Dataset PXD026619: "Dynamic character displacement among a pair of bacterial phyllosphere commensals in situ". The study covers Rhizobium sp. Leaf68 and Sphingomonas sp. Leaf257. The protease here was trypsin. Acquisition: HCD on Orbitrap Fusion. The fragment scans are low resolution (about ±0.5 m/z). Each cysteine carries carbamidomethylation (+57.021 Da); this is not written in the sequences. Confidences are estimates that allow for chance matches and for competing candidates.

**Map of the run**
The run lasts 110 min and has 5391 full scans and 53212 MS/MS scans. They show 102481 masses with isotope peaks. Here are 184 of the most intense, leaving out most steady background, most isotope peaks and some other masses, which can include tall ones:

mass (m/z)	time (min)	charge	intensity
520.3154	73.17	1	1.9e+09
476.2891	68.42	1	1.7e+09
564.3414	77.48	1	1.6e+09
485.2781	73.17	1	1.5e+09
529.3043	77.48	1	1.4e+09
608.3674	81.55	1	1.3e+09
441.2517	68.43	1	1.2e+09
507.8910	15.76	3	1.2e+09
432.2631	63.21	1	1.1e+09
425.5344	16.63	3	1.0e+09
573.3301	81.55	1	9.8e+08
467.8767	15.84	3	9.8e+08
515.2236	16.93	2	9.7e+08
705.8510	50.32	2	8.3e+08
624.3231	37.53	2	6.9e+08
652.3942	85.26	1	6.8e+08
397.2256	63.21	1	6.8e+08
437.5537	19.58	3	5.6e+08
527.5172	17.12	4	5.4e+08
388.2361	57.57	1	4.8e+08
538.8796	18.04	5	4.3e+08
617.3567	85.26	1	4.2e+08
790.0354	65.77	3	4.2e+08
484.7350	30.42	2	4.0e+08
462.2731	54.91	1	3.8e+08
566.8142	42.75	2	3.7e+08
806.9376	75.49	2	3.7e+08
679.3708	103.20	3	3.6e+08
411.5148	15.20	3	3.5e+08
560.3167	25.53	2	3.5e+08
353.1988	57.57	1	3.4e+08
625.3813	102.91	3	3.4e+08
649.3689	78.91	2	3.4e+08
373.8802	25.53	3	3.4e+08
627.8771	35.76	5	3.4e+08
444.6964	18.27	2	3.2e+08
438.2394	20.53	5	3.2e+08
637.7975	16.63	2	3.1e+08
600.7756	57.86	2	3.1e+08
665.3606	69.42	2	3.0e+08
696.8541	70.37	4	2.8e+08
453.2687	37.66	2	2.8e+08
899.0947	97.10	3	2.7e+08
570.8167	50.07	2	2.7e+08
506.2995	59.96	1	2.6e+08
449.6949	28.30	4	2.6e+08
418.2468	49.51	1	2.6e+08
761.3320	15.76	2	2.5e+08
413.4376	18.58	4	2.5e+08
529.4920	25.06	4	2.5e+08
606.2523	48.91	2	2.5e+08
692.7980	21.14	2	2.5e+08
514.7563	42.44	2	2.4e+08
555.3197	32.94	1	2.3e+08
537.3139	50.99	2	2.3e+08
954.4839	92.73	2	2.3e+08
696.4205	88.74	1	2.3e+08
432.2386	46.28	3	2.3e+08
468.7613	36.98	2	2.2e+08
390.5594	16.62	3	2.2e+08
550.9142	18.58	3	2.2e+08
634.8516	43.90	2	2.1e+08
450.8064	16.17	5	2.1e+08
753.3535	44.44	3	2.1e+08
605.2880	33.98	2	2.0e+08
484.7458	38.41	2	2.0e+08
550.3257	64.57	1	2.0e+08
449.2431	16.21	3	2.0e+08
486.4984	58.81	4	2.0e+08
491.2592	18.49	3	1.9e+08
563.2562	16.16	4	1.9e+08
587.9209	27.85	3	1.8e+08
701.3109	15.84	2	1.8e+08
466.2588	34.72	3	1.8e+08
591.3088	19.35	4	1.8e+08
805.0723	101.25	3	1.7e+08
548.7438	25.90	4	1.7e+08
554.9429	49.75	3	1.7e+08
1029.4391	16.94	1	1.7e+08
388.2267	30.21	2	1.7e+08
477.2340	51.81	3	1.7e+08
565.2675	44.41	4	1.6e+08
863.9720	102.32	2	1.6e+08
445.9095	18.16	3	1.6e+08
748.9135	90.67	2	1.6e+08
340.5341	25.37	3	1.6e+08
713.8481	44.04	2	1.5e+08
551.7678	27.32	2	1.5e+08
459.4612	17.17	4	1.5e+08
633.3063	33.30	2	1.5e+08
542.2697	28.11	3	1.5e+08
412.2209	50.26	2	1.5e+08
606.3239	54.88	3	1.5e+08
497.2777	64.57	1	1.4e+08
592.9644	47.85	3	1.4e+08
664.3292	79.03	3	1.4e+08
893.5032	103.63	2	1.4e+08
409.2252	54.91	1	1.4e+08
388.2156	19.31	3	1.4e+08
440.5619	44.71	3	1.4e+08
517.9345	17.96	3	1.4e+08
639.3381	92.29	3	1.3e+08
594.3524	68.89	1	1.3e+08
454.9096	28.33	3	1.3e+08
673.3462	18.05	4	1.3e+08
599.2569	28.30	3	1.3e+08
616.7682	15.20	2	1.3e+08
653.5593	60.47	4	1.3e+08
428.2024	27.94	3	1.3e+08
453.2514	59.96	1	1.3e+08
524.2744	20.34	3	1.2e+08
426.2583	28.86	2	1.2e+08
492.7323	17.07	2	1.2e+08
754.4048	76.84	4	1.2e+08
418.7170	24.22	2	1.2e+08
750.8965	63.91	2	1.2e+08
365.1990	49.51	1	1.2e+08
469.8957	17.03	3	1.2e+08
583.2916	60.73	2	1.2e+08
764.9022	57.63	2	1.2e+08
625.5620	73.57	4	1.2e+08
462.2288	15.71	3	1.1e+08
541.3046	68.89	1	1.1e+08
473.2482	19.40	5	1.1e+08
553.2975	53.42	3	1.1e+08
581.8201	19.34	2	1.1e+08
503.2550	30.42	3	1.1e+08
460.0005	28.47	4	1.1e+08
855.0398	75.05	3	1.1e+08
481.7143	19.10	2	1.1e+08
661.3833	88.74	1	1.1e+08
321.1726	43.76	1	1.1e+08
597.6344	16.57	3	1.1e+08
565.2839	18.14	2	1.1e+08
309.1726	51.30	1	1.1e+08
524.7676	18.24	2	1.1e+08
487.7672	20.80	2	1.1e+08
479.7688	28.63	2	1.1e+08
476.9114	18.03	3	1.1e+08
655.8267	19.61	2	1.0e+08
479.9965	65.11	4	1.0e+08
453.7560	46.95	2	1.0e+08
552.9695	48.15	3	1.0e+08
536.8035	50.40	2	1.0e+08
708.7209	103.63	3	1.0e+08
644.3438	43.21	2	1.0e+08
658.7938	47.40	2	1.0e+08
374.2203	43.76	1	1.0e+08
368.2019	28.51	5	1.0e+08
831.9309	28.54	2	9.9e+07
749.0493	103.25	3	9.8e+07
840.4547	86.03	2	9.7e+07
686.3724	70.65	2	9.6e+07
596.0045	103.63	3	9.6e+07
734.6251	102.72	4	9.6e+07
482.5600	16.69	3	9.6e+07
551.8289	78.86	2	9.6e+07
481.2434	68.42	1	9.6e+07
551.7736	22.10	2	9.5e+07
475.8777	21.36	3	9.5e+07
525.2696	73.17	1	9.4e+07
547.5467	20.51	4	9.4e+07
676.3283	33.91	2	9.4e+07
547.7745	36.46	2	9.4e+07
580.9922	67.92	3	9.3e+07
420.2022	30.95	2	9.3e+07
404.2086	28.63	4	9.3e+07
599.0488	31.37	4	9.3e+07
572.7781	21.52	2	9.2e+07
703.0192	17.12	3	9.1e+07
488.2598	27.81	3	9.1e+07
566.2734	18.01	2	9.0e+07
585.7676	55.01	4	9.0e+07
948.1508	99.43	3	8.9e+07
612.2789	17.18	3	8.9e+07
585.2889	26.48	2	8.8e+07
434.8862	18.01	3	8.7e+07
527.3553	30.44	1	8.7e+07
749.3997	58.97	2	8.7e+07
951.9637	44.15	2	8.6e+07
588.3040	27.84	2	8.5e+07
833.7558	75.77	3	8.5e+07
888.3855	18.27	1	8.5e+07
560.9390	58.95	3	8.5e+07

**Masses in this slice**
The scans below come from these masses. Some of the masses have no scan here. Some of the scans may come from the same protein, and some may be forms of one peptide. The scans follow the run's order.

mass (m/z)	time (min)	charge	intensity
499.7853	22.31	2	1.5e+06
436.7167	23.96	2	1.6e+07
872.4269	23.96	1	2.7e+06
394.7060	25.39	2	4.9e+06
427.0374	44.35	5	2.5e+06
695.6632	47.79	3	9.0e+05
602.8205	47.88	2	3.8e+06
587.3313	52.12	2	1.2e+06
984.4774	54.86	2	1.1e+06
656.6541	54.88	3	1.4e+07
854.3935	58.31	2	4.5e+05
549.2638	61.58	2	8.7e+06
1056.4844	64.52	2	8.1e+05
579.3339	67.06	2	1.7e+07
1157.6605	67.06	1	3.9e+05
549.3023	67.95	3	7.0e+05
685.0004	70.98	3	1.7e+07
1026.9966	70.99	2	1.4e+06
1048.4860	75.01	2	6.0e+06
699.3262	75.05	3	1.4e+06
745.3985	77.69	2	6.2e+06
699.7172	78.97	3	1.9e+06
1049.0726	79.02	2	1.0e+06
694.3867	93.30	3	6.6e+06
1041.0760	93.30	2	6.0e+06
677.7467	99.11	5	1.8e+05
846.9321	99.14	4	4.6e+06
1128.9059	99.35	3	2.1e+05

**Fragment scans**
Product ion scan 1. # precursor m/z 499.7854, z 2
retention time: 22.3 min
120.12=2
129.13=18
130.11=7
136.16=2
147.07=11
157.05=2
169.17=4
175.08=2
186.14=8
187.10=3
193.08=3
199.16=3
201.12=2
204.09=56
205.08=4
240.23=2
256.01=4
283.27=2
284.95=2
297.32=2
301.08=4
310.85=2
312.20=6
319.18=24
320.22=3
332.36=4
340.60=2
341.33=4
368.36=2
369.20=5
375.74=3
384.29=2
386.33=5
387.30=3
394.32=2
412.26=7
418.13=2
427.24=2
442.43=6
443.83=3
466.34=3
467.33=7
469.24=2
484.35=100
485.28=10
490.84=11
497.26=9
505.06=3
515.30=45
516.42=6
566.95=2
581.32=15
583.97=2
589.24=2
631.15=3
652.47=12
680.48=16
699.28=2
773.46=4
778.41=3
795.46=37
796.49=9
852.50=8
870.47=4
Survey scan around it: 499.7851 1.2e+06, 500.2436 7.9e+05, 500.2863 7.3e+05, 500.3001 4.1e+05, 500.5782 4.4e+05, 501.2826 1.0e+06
Best match: RVIDPVDGK (almost certain, 99%)
What each peak is:
ion	m/z
b4	484.35
y2	204.09
y5	515.30
b7	795.46
y3	319.18
a1 or y1-H2O	129.13
b6	680.48
b5	581.32
a6	652.47
y1	147.07
precursor-H2O 2+	490.84
b4 M+1	485.28
y5-H2O	497.26
b7 M+1	796.49
b8	852.50
y2-H2O	186.14
b4-NH3	467.33
y5 M+1	516.42
b3	369.20
y3-H2O	301.08
a3	341.33
b4-H2O	466.34
b7-NH3	778.41

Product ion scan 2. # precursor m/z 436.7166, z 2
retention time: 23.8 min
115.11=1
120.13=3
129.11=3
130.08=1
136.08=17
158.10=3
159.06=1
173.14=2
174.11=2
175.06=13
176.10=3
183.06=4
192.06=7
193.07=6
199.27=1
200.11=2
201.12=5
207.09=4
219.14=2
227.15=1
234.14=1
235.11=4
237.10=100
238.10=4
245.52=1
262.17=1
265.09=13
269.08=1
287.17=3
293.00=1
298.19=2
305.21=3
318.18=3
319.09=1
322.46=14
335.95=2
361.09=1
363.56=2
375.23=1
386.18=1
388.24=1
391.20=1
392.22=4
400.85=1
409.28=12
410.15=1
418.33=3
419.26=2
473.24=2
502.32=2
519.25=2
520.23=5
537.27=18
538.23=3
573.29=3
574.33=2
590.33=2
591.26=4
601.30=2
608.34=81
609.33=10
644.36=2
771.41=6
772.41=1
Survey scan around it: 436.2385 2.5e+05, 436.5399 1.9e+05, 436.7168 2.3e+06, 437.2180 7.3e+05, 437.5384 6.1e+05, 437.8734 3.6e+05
Best match: TYAQSFR (almost certain, 99%)
What each peak is:
ion	m/z
a2	237.10
y5	608.34
y4	537.27
imm. Y	136.08
b2	265.09
y1	175.06
y3	409.28
y5 M+1	609.33
y6	771.41
y4-NH3	520.23
y5-NH3	591.26
y3-NH3	392.22
y4 M+1	538.23
y1-NH3	158.10
b3-H2O	318.18
imm. F	120.13
y3 M+1	410.15
y6 M+1	772.41

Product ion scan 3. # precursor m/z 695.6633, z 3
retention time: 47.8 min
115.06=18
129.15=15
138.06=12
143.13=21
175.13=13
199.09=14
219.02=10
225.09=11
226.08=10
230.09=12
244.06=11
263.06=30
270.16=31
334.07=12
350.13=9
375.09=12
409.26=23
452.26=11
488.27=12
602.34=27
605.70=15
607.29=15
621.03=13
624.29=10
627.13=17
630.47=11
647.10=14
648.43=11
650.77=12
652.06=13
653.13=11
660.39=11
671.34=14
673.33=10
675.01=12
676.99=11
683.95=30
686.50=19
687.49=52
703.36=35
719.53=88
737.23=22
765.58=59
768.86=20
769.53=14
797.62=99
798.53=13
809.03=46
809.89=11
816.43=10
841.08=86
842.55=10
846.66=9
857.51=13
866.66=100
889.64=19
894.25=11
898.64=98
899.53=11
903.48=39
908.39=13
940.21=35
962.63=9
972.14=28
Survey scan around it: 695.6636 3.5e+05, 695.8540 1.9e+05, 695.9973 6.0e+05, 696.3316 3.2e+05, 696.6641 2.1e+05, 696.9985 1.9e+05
Best match: AAM(+15.99)DSGVATRPILDM(+15.99)DAYR (almost certain, 99%)
What each peak is:
ion	m/z
y14 2+	797.62
y16 2+	898.64
y12 2+	719.53
y15 2+	841.08
y11 2+	683.95
y17 2+	972.14
y3	409.26
b2	143.13
y13 2+	768.86
a2	115.06
y5	671.34
y1	175.13
b13 2+	650.77
b7 or y17 3+	648.43

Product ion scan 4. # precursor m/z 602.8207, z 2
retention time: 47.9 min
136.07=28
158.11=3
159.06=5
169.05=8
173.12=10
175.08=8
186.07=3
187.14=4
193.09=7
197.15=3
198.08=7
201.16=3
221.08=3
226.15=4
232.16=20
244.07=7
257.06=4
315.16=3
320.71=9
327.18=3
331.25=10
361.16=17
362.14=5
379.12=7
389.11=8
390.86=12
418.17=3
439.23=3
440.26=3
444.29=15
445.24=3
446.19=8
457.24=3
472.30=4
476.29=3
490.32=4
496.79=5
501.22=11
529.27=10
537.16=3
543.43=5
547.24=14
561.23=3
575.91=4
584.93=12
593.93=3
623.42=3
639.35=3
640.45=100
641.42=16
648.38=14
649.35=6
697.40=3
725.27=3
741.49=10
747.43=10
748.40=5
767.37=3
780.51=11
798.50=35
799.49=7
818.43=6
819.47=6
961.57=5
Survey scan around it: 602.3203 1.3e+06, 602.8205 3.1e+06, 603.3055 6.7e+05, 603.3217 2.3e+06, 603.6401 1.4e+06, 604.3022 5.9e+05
Best match: EGGYGTPVLVGR (almost certain, 99%)
What each peak is:
ion	m/z
y6	640.45
y8	798.50
imm. Y	136.07
y2	232.16
y6 M+1	641.42
y4	444.29
b6-H2O	547.24
y8-H2O 2+	390.86
y8-H2O	780.51
y3	331.25
y11-H2O 2+	529.27
y7	741.49
y6 2+	320.71
b2-H2O	169.05
y1	175.08
b4-H2O	389.11
b5-H2O	446.19
y8 M+1	799.49
b3	244.07
a4	379.12
y5	543.43
a2	159.06
y9	961.57
b2	187.14
b3-H2O	226.15
y1-NH3	158.11
y4 M+1	445.24
y6-NH3	623.42

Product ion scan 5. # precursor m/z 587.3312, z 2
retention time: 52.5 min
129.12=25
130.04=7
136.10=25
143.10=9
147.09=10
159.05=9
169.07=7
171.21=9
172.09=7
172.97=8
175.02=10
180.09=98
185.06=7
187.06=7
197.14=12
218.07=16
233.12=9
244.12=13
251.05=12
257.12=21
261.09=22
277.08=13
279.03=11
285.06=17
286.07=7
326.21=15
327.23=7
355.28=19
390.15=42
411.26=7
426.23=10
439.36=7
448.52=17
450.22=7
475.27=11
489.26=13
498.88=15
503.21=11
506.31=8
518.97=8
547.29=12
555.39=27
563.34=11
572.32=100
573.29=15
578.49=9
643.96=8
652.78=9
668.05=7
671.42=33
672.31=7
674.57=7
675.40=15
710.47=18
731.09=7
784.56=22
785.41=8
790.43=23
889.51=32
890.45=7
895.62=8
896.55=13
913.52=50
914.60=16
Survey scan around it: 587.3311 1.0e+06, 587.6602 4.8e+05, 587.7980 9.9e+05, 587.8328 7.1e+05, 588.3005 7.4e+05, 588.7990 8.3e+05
Best match: LM(+15.99)ELVPSAVAK (almost certain, 99%)
What each peak is:
ion	m/z
y6	572.32
y9	913.52
b3	390.15
y7	671.42
y1-H2O	129.12
y8	784.56
b2	261.09
y9 M+1	914.60
y2	218.07
y6 M+1	573.29
b4	503.21
y5 or a4	475.27
y1	147.09
precursor-H2O 2+	578.49
a2	233.12
y8 M+1	785.41
y9-H2O	895.62
y7 M+1	672.31

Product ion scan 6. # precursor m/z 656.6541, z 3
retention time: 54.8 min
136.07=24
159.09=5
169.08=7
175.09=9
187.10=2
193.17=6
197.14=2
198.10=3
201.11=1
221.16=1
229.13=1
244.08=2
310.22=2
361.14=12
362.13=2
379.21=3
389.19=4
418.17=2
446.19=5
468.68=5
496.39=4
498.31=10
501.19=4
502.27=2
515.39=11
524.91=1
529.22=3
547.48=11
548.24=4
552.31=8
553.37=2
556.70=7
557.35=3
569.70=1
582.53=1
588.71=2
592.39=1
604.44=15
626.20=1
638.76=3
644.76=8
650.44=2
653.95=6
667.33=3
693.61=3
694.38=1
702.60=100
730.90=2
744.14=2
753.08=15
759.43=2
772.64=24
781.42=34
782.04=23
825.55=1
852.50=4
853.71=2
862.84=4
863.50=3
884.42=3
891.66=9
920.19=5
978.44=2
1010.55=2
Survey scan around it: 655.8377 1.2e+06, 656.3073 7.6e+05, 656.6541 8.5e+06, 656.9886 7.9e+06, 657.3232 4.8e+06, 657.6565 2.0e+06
Compared with scan 4, this peptide measures about 763.31 Da heavier. The peaks in common include that scan's b2, b3 and y1. Moved by the same mass, divided by the ion's charge: that scan's y6 2+ to 702.60 (y12 2+ here).
Best match: EGGYGTPVLVGRDDVYDR (almost certain, 99%)
What each peak is:
ion	m/z
y12 2+	702.60
y14 2+	781.42
imm. Y	136.07
y14-H2O 2+	772.64
y10 2+	604.44
y13 2+	753.08
y14-H2O 3+ or b11 2+	515.39
y8 2+	498.31
y1	175.09
y16 2+	891.66
y4	552.31
b2-H2O	169.08
y11 2+	653.95
b5-H2O	446.19
a2	159.09
b4-H2O	389.19
y15 2+	862.84
y5	667.33
b2	187.10
b3	244.08
y4 M+1	553.37

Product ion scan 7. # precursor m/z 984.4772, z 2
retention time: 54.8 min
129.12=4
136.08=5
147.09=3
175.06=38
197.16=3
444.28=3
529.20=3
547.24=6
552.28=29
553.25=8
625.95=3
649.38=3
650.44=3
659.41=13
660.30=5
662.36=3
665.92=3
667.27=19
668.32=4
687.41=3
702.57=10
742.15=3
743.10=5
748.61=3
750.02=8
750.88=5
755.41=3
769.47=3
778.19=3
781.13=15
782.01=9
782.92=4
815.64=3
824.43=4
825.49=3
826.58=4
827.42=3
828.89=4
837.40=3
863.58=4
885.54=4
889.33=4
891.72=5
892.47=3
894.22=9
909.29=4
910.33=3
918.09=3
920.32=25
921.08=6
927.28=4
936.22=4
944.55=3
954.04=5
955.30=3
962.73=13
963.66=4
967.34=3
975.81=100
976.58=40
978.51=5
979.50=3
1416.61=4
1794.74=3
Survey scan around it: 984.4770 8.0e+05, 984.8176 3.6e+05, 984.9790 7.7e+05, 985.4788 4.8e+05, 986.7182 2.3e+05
The same neutral mass as scan 6, at another charge and at about the same time. Recurring here: that scan's y1, y4, y5, y12 2+ and y14 2+.
Best match: EGGYGTPVLVGRDDVYDR (almost certain, 99%)
What each peak is:
ion	m/z
precursor-H2O 2+	975.81
y1	175.06
y4	552.28
y7-H2O or y17 2+	920.32
y5	667.27
y14 2+	781.13
y12 2+	702.57
y4 M+1	553.25
b6-H2O	547.24
imm. Y	136.08
y8-NH3	978.51
y5 M+1	668.32
b14	1416.61
y8-NH3 M+1	979.50
b10-H2O	955.30
y5-H2O	649.38
b7	662.36

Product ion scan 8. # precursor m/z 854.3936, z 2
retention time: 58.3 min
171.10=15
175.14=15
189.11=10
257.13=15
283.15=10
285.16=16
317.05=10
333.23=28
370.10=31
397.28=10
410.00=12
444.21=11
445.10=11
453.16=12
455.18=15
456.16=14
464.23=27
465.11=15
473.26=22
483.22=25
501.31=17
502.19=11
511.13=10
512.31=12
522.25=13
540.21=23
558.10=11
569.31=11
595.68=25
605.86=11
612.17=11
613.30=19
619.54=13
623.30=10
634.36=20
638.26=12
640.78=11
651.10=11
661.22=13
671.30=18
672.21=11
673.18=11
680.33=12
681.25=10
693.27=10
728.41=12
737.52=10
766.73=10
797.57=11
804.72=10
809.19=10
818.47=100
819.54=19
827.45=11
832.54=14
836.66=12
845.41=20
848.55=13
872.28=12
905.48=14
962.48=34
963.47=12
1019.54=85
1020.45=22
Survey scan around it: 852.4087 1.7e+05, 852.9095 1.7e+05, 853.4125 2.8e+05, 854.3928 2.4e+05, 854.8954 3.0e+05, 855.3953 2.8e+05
Best match: SEGGGLGMGGSPSGLMSAR (almost certain, 99%)
What each peak is:
ion	m/z
y8	818.47
y11	1019.54
y10	962.48
b5-H2O	370.10
y3	333.23
y4	464.23
b6-H2O	483.22
b7-H2O	540.21
y11 M+1	1020.45
a6	473.26
precursor-H2O 2+	845.41
y6	634.36
y8 M+1	819.54
b8-H2O	671.30
b6	501.31
y1	175.14
y9	905.48
y10 M+1	963.47
b9-H2O	728.41
a2	189.11

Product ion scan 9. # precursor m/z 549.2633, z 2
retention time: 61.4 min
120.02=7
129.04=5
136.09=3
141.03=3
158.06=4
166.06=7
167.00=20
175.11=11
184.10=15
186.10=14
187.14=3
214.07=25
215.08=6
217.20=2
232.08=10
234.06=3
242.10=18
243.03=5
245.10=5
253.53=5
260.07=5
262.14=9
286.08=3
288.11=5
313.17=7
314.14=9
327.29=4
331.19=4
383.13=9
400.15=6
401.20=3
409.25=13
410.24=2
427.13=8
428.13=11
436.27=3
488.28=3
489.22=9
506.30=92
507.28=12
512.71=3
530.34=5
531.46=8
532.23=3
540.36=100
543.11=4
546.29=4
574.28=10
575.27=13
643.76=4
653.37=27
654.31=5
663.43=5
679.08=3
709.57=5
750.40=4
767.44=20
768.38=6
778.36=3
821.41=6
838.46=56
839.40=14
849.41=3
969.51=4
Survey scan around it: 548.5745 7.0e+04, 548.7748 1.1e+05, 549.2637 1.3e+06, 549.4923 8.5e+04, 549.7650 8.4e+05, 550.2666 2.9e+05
Best match: QMANFPFSR (almost certain, 99%)
What each peak is:
ion	m/z
precursor-H2O 2+	540.36
y4	506.30
y7	838.46
y5	653.37
y6	767.44
b2-H2O	242.10
y7 M+1	839.40
y3	409.25
b5-NH3	575.27
y4 M+1	507.28
y1	175.11
b4-NH3	428.13
a2	232.08
b5-H2O	574.28
b3-NH3	314.14
y4-NH3	489.22
y2	262.14
b4-H2O	427.13
b3-H2O	313.17
imm. F	120.02
y7-NH3	821.41
y6 M+1	768.38
b2	260.07
y5 M+1	654.31
b3	331.19
y6-NH3	750.40
y8	969.51
y1-NH3	158.06
y5 2+	327.29
y4-H2O	488.28
y3 M+1	410.24

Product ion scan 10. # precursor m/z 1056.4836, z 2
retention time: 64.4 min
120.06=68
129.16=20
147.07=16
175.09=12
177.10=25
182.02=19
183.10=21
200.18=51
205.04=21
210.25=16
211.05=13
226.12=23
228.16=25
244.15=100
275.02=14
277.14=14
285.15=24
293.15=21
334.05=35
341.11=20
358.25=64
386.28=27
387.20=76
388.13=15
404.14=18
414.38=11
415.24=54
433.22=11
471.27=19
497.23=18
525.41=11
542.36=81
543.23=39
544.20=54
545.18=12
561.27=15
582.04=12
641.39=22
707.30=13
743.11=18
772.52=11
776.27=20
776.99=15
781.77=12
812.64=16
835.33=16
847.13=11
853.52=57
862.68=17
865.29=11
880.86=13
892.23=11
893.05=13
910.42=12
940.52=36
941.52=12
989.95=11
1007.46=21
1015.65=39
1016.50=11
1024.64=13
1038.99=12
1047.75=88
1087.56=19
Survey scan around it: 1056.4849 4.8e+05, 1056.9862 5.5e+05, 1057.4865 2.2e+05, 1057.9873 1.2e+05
Best match: QVGFEYEGDM(+15.99)SPDVALNPK (almost certain, 99%)
What each peak is:
ion	m/z
y2	244.15
precursor-H2O 2+	1047.75
y5	542.36
imm. F	120.06
y3	358.25
y8	853.52
y10 2+ or b5-NH3	544.20
b4-NH3	415.24
a2	200.18
y5 M+1	543.23
y9	940.52
b2	228.16
b3	285.15
y2-H2O	226.12
y6	641.39
b9-H2O	1007.46
y1-H2O	129.16
y10	1087.56
y4	471.27
b2-H2O	210.25
y1	147.07
b7-H2O	835.33
b5	561.27
b6-NH3	707.30
y9 M+1	941.52
b8	910.42

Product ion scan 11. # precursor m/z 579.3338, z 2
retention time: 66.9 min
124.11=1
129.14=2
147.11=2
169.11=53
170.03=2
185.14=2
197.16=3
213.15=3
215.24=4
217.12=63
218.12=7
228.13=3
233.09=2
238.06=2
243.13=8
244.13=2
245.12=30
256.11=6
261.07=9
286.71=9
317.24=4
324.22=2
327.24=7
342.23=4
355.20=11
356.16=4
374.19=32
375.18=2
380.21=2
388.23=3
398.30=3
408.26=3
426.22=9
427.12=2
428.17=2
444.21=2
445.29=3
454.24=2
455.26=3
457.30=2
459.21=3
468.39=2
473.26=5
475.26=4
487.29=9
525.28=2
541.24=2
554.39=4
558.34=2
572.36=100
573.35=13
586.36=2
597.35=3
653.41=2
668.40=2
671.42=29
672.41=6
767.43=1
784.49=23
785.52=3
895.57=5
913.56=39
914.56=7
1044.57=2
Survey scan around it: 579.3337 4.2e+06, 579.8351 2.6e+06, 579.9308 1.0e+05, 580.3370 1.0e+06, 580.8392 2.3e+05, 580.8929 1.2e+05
Compared with scan 5, the neutral mass is about 15.99 Da lighter. Recurring here: that scan's y1, y2, y6, y7, y8 and y9. Shifted by that mass: that scan's b2 to 245.12, b3 to 374.19, b4 to 487.29.
Best match: LMELVPSAVAK (almost certain, 99%)
What each peak is:
ion	m/z
y6	572.36
a2	217.12
y9	913.56
b3	374.19
b2	245.12
y7	671.42
y8	784.49
y6 M+1	573.35
y6 2+	286.71
b4	487.29
y9 M+1	914.56
y2	218.12
y7 M+1	672.41
y9-H2O	895.57
y3	317.24
y5	475.26
y6-H2O	554.39
y4	388.23
y8 M+1	785.52
b2-NH3	228.13
a4	459.21
b3 M+1	375.18
y1-H2O	129.14
y1	147.11
y5-H2O	457.30
b5	586.36
y7-H2O	653.41

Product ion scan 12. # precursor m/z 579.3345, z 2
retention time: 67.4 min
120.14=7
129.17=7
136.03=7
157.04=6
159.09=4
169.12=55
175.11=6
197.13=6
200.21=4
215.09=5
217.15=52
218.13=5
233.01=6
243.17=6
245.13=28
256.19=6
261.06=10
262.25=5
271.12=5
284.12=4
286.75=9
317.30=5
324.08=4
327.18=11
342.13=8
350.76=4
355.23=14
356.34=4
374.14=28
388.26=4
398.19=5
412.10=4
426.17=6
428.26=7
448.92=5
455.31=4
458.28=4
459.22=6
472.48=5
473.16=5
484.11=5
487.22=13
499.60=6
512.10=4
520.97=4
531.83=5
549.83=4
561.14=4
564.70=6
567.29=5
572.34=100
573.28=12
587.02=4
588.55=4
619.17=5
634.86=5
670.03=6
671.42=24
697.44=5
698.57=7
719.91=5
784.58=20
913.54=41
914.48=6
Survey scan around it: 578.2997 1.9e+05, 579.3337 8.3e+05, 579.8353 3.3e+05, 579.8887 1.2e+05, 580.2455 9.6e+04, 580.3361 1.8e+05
The same precursor as scan 11 and at about the same time. The peaks in common include scan 11's y2, y3, y4, y6, y6 2+, y7, y8 and y9.
Best match: LMELVPSAVAK (almost certain, 99%)
What each peak is:
ion	m/z
y6	572.34
a2	217.15
y9	913.54
b2	245.13
b3	374.14
y7	671.42
y8	784.58
b4	487.22
y6 M+1	573.28
y7-H2O 2+	327.18
y6 2+	286.75
y1-H2O	129.17
a4	459.22
y9 M+1	914.48
y3	317.30
y2	218.13
y2-H2O	200.21
y5-NH3	458.28
y4	388.26

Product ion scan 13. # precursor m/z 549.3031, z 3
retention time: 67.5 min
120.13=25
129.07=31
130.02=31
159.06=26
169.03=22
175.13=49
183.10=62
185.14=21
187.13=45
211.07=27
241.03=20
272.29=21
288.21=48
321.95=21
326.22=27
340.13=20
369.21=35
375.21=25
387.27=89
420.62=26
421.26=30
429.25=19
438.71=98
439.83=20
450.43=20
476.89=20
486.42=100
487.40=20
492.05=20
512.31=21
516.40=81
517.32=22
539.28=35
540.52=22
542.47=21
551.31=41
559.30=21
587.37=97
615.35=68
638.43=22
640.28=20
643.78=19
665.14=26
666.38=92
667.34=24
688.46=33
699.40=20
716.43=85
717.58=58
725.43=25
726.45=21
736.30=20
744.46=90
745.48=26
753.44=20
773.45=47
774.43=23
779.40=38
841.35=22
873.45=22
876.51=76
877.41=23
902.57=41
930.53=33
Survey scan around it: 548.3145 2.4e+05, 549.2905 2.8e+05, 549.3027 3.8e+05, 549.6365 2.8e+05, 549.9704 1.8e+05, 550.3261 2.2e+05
Best match: RVLFAEGEEEVVLR (almost certain, 99%)
What each peak is:
ion	m/z
y4	486.42
b5	587.37
y6	744.46
y3	387.27
b6	716.43
b9 2+ or b4	516.40
y5	615.35
y1	175.13
y2	288.21
b7	773.45
b8	902.57
b3 or y3-H2O	369.21
y8	930.53
a1 or b2 2+	129.07
imm. F	120.13
b7 M+1	774.43
y7	873.45
b3 2+	185.14
b6-NH3	699.40
y4 M+1	487.40

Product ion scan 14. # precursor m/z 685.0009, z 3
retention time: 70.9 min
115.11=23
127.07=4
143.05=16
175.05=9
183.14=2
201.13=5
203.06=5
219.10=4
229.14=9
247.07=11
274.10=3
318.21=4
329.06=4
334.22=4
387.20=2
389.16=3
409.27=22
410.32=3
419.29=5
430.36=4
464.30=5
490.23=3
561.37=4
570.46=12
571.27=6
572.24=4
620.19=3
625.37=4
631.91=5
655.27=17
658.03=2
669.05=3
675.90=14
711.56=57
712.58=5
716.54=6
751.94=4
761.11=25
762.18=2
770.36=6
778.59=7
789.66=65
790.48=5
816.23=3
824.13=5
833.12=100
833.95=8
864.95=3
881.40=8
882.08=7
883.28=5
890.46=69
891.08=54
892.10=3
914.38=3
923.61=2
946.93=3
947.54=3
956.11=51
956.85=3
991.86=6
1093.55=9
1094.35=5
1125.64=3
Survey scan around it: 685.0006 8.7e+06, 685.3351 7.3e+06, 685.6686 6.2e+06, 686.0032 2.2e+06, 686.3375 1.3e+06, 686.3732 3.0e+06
Relative to scan 3, this peptide measures about 31.99 Da lighter. Recurring here: that scan's b2, y1 and y3. Shifted by that mass, divided by the ion's charge: that scan's y17 2+ to 956.11.
Best match: AAMDSGVATRPILDMDAYR (almost certain, 99%)
What each peak is:
ion	m/z
y15 2+	833.12
y16 2+	890.46
y14 2+	789.66
y12 2+	711.56
y17 2+	956.11
y13 2+	761.11
a2	115.11
y3	409.27
y5	655.27
b2	143.05
y11 2+	675.90
y9	1093.55
y1	175.05
y16-H2O 2+	881.40
y6	770.36
y10 2+	625.37
b4	389.16
y3 M+1	410.32
b3	274.10

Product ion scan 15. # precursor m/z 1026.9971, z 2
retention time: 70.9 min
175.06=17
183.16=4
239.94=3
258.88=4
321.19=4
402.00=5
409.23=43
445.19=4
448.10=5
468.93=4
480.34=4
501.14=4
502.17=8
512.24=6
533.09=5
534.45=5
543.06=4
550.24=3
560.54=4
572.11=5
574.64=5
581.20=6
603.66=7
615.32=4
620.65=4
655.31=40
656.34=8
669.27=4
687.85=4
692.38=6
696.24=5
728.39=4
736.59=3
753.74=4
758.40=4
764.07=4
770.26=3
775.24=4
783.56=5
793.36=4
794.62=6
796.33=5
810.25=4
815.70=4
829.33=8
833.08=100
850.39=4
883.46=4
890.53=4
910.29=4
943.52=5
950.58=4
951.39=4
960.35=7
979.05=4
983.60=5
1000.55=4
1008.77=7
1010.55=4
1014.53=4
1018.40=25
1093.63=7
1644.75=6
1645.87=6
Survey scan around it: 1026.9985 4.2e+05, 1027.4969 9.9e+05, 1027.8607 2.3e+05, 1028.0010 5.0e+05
The same neutral mass as scan 14, at another charge and at about the same time. The peaks in common include that scan's y1, y3, y5, y6, y9, y15 2+ and y16 2+.
Best match: AAMDSGVATRPILDMDAYR (almost certain, 99%)
What each peak is:
ion	m/z
y15 2+	833.08
y3	409.23
y5	655.31
y1	175.06
y5 M+1	656.34
y9	1093.63
b10	960.35
b16 M+1	1645.87
b16	1644.75
b6	533.09
a5	448.10
b10-NH3	943.52
y2-NH3	321.19
y7	883.46
y16 2+	890.53
y6	770.26

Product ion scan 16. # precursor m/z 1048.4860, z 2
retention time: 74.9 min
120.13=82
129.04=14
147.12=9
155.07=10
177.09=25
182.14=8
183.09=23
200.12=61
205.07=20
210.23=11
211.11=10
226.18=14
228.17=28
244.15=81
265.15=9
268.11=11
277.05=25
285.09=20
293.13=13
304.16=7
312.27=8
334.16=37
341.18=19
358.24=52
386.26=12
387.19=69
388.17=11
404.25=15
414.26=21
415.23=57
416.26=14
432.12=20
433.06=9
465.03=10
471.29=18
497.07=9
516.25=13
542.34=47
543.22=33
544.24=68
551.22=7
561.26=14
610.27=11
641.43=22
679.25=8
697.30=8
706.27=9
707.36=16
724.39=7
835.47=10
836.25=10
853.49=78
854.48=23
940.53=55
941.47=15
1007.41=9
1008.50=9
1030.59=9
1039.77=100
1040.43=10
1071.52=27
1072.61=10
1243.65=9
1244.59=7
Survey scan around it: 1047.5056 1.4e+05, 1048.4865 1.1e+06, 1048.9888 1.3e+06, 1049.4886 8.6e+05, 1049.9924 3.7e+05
Relative to scan 10, this peptide measures about 16.00 Da lighter. Shared peaks include that scan's y1, y2, y3, y4, y5, y6, y8 and y9. Shifted by that mass: scan 10's y10 to 1071.52.
Best match: QVGFEYEGDMSPDVALNPK (almost certain, 98%)
What each peak is:
ion	m/z
precursor-H2O 2+	1039.77
imm. F	120.13
y2	244.15
y8	853.49
b5-NH3	544.24
a2	200.12
b4-NH3	415.23
y9	940.53
y3	358.24
y5	542.34
b2	228.17
y10	1071.52
y8 M+1	854.48
y6	641.43
b4-H2O	414.26
b3	285.09
b4	432.12
y3-NH3	341.18
y4	471.29
b6-NH3	707.36
y9 M+1	941.47
a4	404.25
y1-H2O	129.04
b5	561.26
b4-NH3 M+1	416.26
y2-H2O	226.18
b3-NH3	268.11
b2-H2O	210.23
y10 M+1	1072.61
y8-H2O or b7-H2O	835.47
y1	147.12
b9-NH3	1008.50
b6-H2O	706.27
b9-H2O	1007.41
y12	1243.65
y12 M+1	1244.59
b6	724.39

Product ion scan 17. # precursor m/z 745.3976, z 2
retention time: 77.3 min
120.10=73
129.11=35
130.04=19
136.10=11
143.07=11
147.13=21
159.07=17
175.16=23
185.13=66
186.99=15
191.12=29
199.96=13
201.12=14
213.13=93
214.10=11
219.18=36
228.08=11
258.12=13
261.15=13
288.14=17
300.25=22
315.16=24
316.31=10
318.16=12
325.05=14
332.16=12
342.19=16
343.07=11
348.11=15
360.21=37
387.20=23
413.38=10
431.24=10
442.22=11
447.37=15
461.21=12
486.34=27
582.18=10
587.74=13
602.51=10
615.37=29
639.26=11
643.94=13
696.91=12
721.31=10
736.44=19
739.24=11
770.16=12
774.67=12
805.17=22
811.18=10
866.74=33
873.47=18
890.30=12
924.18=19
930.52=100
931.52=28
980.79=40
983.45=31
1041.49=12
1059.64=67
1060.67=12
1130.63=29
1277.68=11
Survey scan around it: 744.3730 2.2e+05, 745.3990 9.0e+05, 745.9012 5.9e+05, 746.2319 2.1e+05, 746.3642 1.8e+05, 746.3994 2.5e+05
Against scan 13, the neutral mass is about 156.11 Da lighter. Shared peaks include that scan's y1, y2, y3, y4, y5, y7 and y8. Shifted by that mass: that scan's b5 to 431.24 (b4 here).
Best match: VLFAEGEEEVVLR (almost certain, 99%)
What each peak is:
ion	m/z
y8	930.52
b2	213.13
imm. F	120.10
y9	1059.64
a2	185.13
b3	360.21
y10	1130.63
y5	615.37
y8 M+1	931.52
y4	486.34
y3	387.20
y1	175.16
precursor-H2O 2+	736.44
y7	873.47
y2	288.14
b3-H2O	342.19
y9-H2O	1041.49
a3	332.16
y9 M+1	1060.67
y11	1277.68
b4	431.24

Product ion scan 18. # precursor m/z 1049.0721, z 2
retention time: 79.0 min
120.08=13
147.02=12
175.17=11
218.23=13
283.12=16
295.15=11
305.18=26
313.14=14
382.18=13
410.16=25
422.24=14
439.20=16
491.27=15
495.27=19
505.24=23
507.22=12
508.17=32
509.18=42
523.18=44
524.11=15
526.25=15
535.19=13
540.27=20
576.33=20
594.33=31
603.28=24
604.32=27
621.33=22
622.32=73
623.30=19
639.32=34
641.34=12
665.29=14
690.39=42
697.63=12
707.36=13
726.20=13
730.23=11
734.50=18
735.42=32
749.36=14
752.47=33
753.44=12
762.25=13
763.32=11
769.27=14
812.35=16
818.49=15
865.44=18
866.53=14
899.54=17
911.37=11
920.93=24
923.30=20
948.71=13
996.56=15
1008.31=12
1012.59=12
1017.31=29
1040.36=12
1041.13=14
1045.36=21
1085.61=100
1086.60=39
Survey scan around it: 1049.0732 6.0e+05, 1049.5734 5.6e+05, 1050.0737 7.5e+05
Best match: LSGPANVLIM(+15.99)PGLQSANISAK (highly likely, 95%)
What each peak is:
ion	m/z
y11	1085.61
b7-NH3	622.32
b6-NH3	523.18
y7	690.39
y11 M+1	1086.60
b7	639.32
b8	752.47
b8-NH3	735.42
y3	305.18
y6	603.28
b7-H2O	621.33
b6	540.27
b7-NH3 M+1	623.30
b8-H2O	734.50
b9	865.44
b6-NH3 M+1	524.11
y8	818.49
y2	218.23
precursor-H2O 2+	1040.36
b8 M+1	753.44
b10	1012.59
y1	147.02

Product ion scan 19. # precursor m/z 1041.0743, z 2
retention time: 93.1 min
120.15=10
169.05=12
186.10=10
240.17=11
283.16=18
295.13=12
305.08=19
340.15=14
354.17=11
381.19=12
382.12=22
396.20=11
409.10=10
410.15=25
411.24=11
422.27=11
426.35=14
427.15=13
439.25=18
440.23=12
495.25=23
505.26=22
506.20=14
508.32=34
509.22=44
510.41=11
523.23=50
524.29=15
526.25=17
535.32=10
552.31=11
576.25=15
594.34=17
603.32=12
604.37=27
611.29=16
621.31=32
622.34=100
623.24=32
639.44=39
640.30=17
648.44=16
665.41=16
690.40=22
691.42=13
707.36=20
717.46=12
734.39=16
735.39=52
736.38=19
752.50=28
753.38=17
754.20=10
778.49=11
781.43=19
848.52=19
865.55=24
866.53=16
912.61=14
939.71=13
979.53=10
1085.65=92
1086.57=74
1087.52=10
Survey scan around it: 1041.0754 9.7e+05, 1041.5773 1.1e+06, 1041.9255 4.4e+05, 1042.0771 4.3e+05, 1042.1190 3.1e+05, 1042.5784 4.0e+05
Compared with scan 18, this peptide measures about 16.00 Da lighter. The peaks in common include scan 18's b7, b8, b9, y3, y6, y7 and y11.
Best match: LSGPANVLIMPGLQSANISAK (highly likely, 95%)
What each peak is:
ion	m/z
b7-NH3	622.34
y11	1085.65
y11 M+1	1086.57
b8-NH3	735.39
b6-NH3	523.23
b7	639.44
b7-H2O	621.31
b7-NH3 M+1	623.24
b8	752.50
b9	865.55
y7	690.40
b8-NH3 M+1	736.38
b9-NH3	848.52
y3	305.08
b8 M+1	753.38
b7 M+1	640.30
y13 2+	665.41
b9 M+1	866.53
a7	611.29
b8-H2O	734.39
b6-NH3 M+1	524.29
b5	426.35
y18 2+	912.61
y7 M+1	691.42
y6	603.32
b3-H2O	240.17
b10-NH3	979.53

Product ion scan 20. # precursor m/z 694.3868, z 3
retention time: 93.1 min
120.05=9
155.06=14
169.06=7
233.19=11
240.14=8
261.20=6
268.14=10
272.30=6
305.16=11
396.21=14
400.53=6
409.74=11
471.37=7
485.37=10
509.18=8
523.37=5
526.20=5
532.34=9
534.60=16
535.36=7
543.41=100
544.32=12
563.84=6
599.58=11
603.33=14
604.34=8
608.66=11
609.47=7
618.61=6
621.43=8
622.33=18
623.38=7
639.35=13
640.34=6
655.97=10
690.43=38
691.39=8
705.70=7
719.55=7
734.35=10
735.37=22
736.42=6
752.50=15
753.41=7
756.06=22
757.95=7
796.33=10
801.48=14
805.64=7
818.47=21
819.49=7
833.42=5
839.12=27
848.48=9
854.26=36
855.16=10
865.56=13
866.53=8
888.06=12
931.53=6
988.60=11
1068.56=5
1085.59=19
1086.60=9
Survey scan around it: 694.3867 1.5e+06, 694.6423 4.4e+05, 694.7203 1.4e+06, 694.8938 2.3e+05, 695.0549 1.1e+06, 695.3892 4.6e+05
The same neutral mass as scan 19, at another charge and at about the same time. Recurring here: scan 19's b7, b8, b9, y3, y6, y7 and y11.
Best match: LSGPANVLIMPGLQSANISAK (highly likely, 95%)
What each peak is:
ion	m/z
y11 2+	543.41
y7	690.43
b8-NH3	735.37
y8	818.47
y11	1085.59
b7-NH3	622.33
b8	752.50
y6	603.33
y8-NH3	801.48
b9	865.56
b7	639.35
y10	988.60
y12 2+	608.66
y8 2+	409.74
y3	305.16
b8-H2O	734.35
b9-NH3	848.48
y11 M+1	1086.60
y5	532.34
y7 M+1	691.39
b7-H2O	621.43
b3-H2O	240.14
b9 M+1	866.53
b8 M+1	753.41
b7 M+1	640.34
b8-NH3 M+1	736.42
y9	931.53
b6-NH3	523.37
y11-NH3	1068.56

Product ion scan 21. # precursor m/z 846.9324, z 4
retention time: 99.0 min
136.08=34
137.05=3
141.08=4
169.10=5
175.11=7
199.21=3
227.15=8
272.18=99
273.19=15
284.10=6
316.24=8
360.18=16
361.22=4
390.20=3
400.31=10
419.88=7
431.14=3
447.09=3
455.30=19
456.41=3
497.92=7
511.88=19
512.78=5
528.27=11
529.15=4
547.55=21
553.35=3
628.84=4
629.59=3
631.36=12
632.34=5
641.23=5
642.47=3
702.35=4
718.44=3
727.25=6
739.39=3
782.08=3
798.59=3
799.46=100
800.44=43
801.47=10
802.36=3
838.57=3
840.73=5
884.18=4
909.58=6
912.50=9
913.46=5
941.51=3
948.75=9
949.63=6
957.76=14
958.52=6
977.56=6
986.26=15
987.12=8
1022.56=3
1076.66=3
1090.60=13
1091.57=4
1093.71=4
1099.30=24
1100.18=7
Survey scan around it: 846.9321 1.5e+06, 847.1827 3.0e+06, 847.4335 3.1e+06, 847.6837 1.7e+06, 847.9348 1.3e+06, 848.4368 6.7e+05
Best match: QRVPEEVALAYGTQHSFGPEYIIPAPFDPR (almost certain, 99%)
What each peak is:
ion	m/z
y7	799.46
y2	272.18
y7 M+1	800.44
imm. Y	136.08
b20 2+	1099.30
b10 2+	547.55
b8 2+	455.30
b9 2+	511.88
y17 2+ or b18 2+	986.26
b17 2+	957.76
y5	631.36
y7 2+	400.31
y8	912.50
b17-H2O 2+	948.75
y1	175.11
b8	909.58
y5 M+1	632.34
y8 M+1	913.46
b16 2+	884.18
b10	1093.71
y6	702.35
b6	739.39
b7	838.57
b9	1022.56
b10-NH3	1076.66

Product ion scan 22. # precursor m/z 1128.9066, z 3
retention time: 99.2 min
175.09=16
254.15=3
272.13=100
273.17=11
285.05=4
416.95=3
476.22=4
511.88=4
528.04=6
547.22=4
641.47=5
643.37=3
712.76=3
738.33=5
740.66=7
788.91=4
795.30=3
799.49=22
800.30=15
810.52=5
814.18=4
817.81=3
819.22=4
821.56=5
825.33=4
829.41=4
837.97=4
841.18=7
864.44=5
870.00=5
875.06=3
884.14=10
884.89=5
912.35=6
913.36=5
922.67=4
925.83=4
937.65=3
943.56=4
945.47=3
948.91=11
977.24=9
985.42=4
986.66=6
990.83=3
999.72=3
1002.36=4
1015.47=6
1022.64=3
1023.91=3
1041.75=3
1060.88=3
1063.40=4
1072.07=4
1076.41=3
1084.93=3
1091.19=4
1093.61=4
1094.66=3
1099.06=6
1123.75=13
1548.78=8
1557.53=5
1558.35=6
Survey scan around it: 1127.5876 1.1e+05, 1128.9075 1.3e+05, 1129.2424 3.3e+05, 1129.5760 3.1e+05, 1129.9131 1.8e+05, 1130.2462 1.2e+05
The same neutral mass as scan 21, in a different charge state and at about the same time. Recurring here: that scan's b9 2+, b10, b16 2+, b20 2+, y1, y2, y7 and y8.
Best match: QRVPEEVALAYGTQHSFGPEYIIPAPFDPR (highly likely, 90%)
What each peak is:
ion	m/z
y2	272.13
y7	799.49
y1	175.09
b17-NH3 2+ or b17-H2O 2+	948.91
b16 2+	884.14
b18-H2O 2+ or y17-H2O 2+	977.24
b20 2+	1099.06
y8	912.35
b28 2+	1557.53
b10	1093.61
b2	285.05
b9 2+	511.88
b9	1022.64
b10 M+1	1094.66
y2-H2O	254.15

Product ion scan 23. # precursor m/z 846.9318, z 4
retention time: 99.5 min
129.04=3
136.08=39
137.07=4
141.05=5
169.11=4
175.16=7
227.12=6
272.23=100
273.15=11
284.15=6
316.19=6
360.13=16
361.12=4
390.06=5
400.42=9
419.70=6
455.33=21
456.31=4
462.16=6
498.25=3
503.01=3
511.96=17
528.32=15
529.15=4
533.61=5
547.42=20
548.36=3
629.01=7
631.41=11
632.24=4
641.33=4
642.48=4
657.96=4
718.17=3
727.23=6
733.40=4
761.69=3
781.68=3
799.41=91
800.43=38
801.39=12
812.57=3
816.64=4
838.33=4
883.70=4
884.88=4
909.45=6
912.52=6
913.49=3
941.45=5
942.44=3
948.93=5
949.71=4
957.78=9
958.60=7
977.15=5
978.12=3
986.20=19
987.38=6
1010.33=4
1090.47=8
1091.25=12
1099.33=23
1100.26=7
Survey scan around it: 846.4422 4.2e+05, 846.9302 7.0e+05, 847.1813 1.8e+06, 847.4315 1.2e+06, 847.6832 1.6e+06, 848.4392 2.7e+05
The same neutral mass as scan 22, at another charge and at about the same time. Recurring here: that scan's b9 2+, b20 2+, y1, y2, y7 and y8.
Best match: QRVPEEVALAYGTQHSFGPEYIIPAPFDPR (highly likely, 90%)
What each peak is:
ion	m/z
y2	272.23
y7	799.41
imm. Y	136.08
y7 M+1	800.43
b20 2+	1099.33
b8 2+	455.33
b10 2+	547.42
y17 2+ or b18 2+	986.20
b9 2+	511.96
y5	631.41
b17 2+	957.78
y7 2+	400.42
y1	175.16
b8	909.45
y8	912.52
y5 2+	316.19
y5 M+1	632.24
y8 M+1	913.49

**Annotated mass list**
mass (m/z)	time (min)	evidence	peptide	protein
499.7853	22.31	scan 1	RVIDPVDGK	NADP-dependent malic enzyme (A0ABU5LS02)
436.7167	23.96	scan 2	TYAQSFR	NADP-dependent malic enzyme (A0ABU5LS02)
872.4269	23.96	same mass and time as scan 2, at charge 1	TYAQSFR	NADP-dependent malic enzyme (A0ABU5LS02)
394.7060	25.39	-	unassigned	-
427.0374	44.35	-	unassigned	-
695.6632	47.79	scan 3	AAM(+15.99)DSGVATRPILDM(+15.99)DAYR	NADP-dependent malic enzyme (A0ABU5LS02)
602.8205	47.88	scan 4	EGGYGTPVLVGR	NADP-dependent malic enzyme (A0ABU5LS02)
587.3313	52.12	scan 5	LM(+15.99)ELVPSAVAK	NADP-dependent malic enzyme (A0ABU5LS02)
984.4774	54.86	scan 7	EGGYGTPVLVGRDDVYDR	NADP-dependent malic enzyme (A0ABU5LS02)
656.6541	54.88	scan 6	EGGYGTPVLVGRDDVYDR	NADP-dependent malic enzyme (A0ABU5LS02)
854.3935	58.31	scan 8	SEGGGLGMGGSPSGLMSAR	secG
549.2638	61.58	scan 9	QMANFPFSR	NADP-dependent malic enzyme (A0ABU5LS02)
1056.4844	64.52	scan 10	QVGFEYEGDM(+15.99)SPDVALNPK	NADP-dependent malic enzyme (A0ABU5LS02)
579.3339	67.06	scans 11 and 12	LMELVPSAVAK	NADP-dependent malic enzyme (A0ABU5LS02)
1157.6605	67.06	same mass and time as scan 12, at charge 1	LMELVPSAVAK	NADP-dependent malic enzyme (A0ABU5LS02)
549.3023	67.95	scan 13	RVLFAEGEEEVVLR	NADP-dependent malic enzyme (A0ABU5LS02)
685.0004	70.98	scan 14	AAMDSGVATRPILDMDAYR	NADP-dependent malic enzyme (A0ABU5LS02)
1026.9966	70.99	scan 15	AAMDSGVATRPILDMDAYR	NADP-dependent malic enzyme (A0ABU5LS02)
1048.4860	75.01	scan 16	QVGFEYEGDMSPDVALNPK	NADP-dependent malic enzyme (A0ABU5LS02)
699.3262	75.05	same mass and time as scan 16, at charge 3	QVGFEYEGDMSPDVALNPK	NADP-dependent malic enzyme (A0ABU5LS02)
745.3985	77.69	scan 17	VLFAEGEEEVVLR	NADP-dependent malic enzyme (A0ABU5LS02)
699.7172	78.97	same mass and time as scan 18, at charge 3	LSGPANVLIM(+15.99)PGLQSANISAK	NADP-dependent malic enzyme (A0ABU5LS02)
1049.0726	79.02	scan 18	LSGPANVLIM(+15.99)PGLQSANISAK	NADP-dependent malic enzyme (A0ABU5LS02)
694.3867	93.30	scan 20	LSGPANVLIMPGLQSANISAK	NADP-dependent malic enzyme (A0ABU5LS02)
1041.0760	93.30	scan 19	LSGPANVLIMPGLQSANISAK	NADP-dependent malic enzyme (A0ABU5LS02)
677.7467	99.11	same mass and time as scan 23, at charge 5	QRVPEEVALAYGTQHSFGPEYIIPAPFDPR	NADP-dependent malic enzyme (A0ABU5LS02)
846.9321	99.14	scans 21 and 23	QRVPEEVALAYGTQHSFGPEYIIPAPFDPR	NADP-dependent malic enzyme (A0ABU5LS02)
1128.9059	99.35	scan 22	QRVPEEVALAYGTQHSFGPEYIIPAPFDPR	NADP-dependent malic enzyme (A0ABU5LS02)

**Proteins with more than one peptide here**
- Scans 1, 2, 3, 4, 5, 6, 7, 9, 10, 11, 12, 13, 14, 15, 16, 17, 18, 19, 20, 21, 22 and 23: 12 peptides of NADP-dependent malic enzyme (N4G62_11870, A0ABU5LS02, Sphingomonas sanguinis). These scans cover residues 360-419, 446-459, 466-483, 558-564, 568-576 and 657-705 of its 752 residues.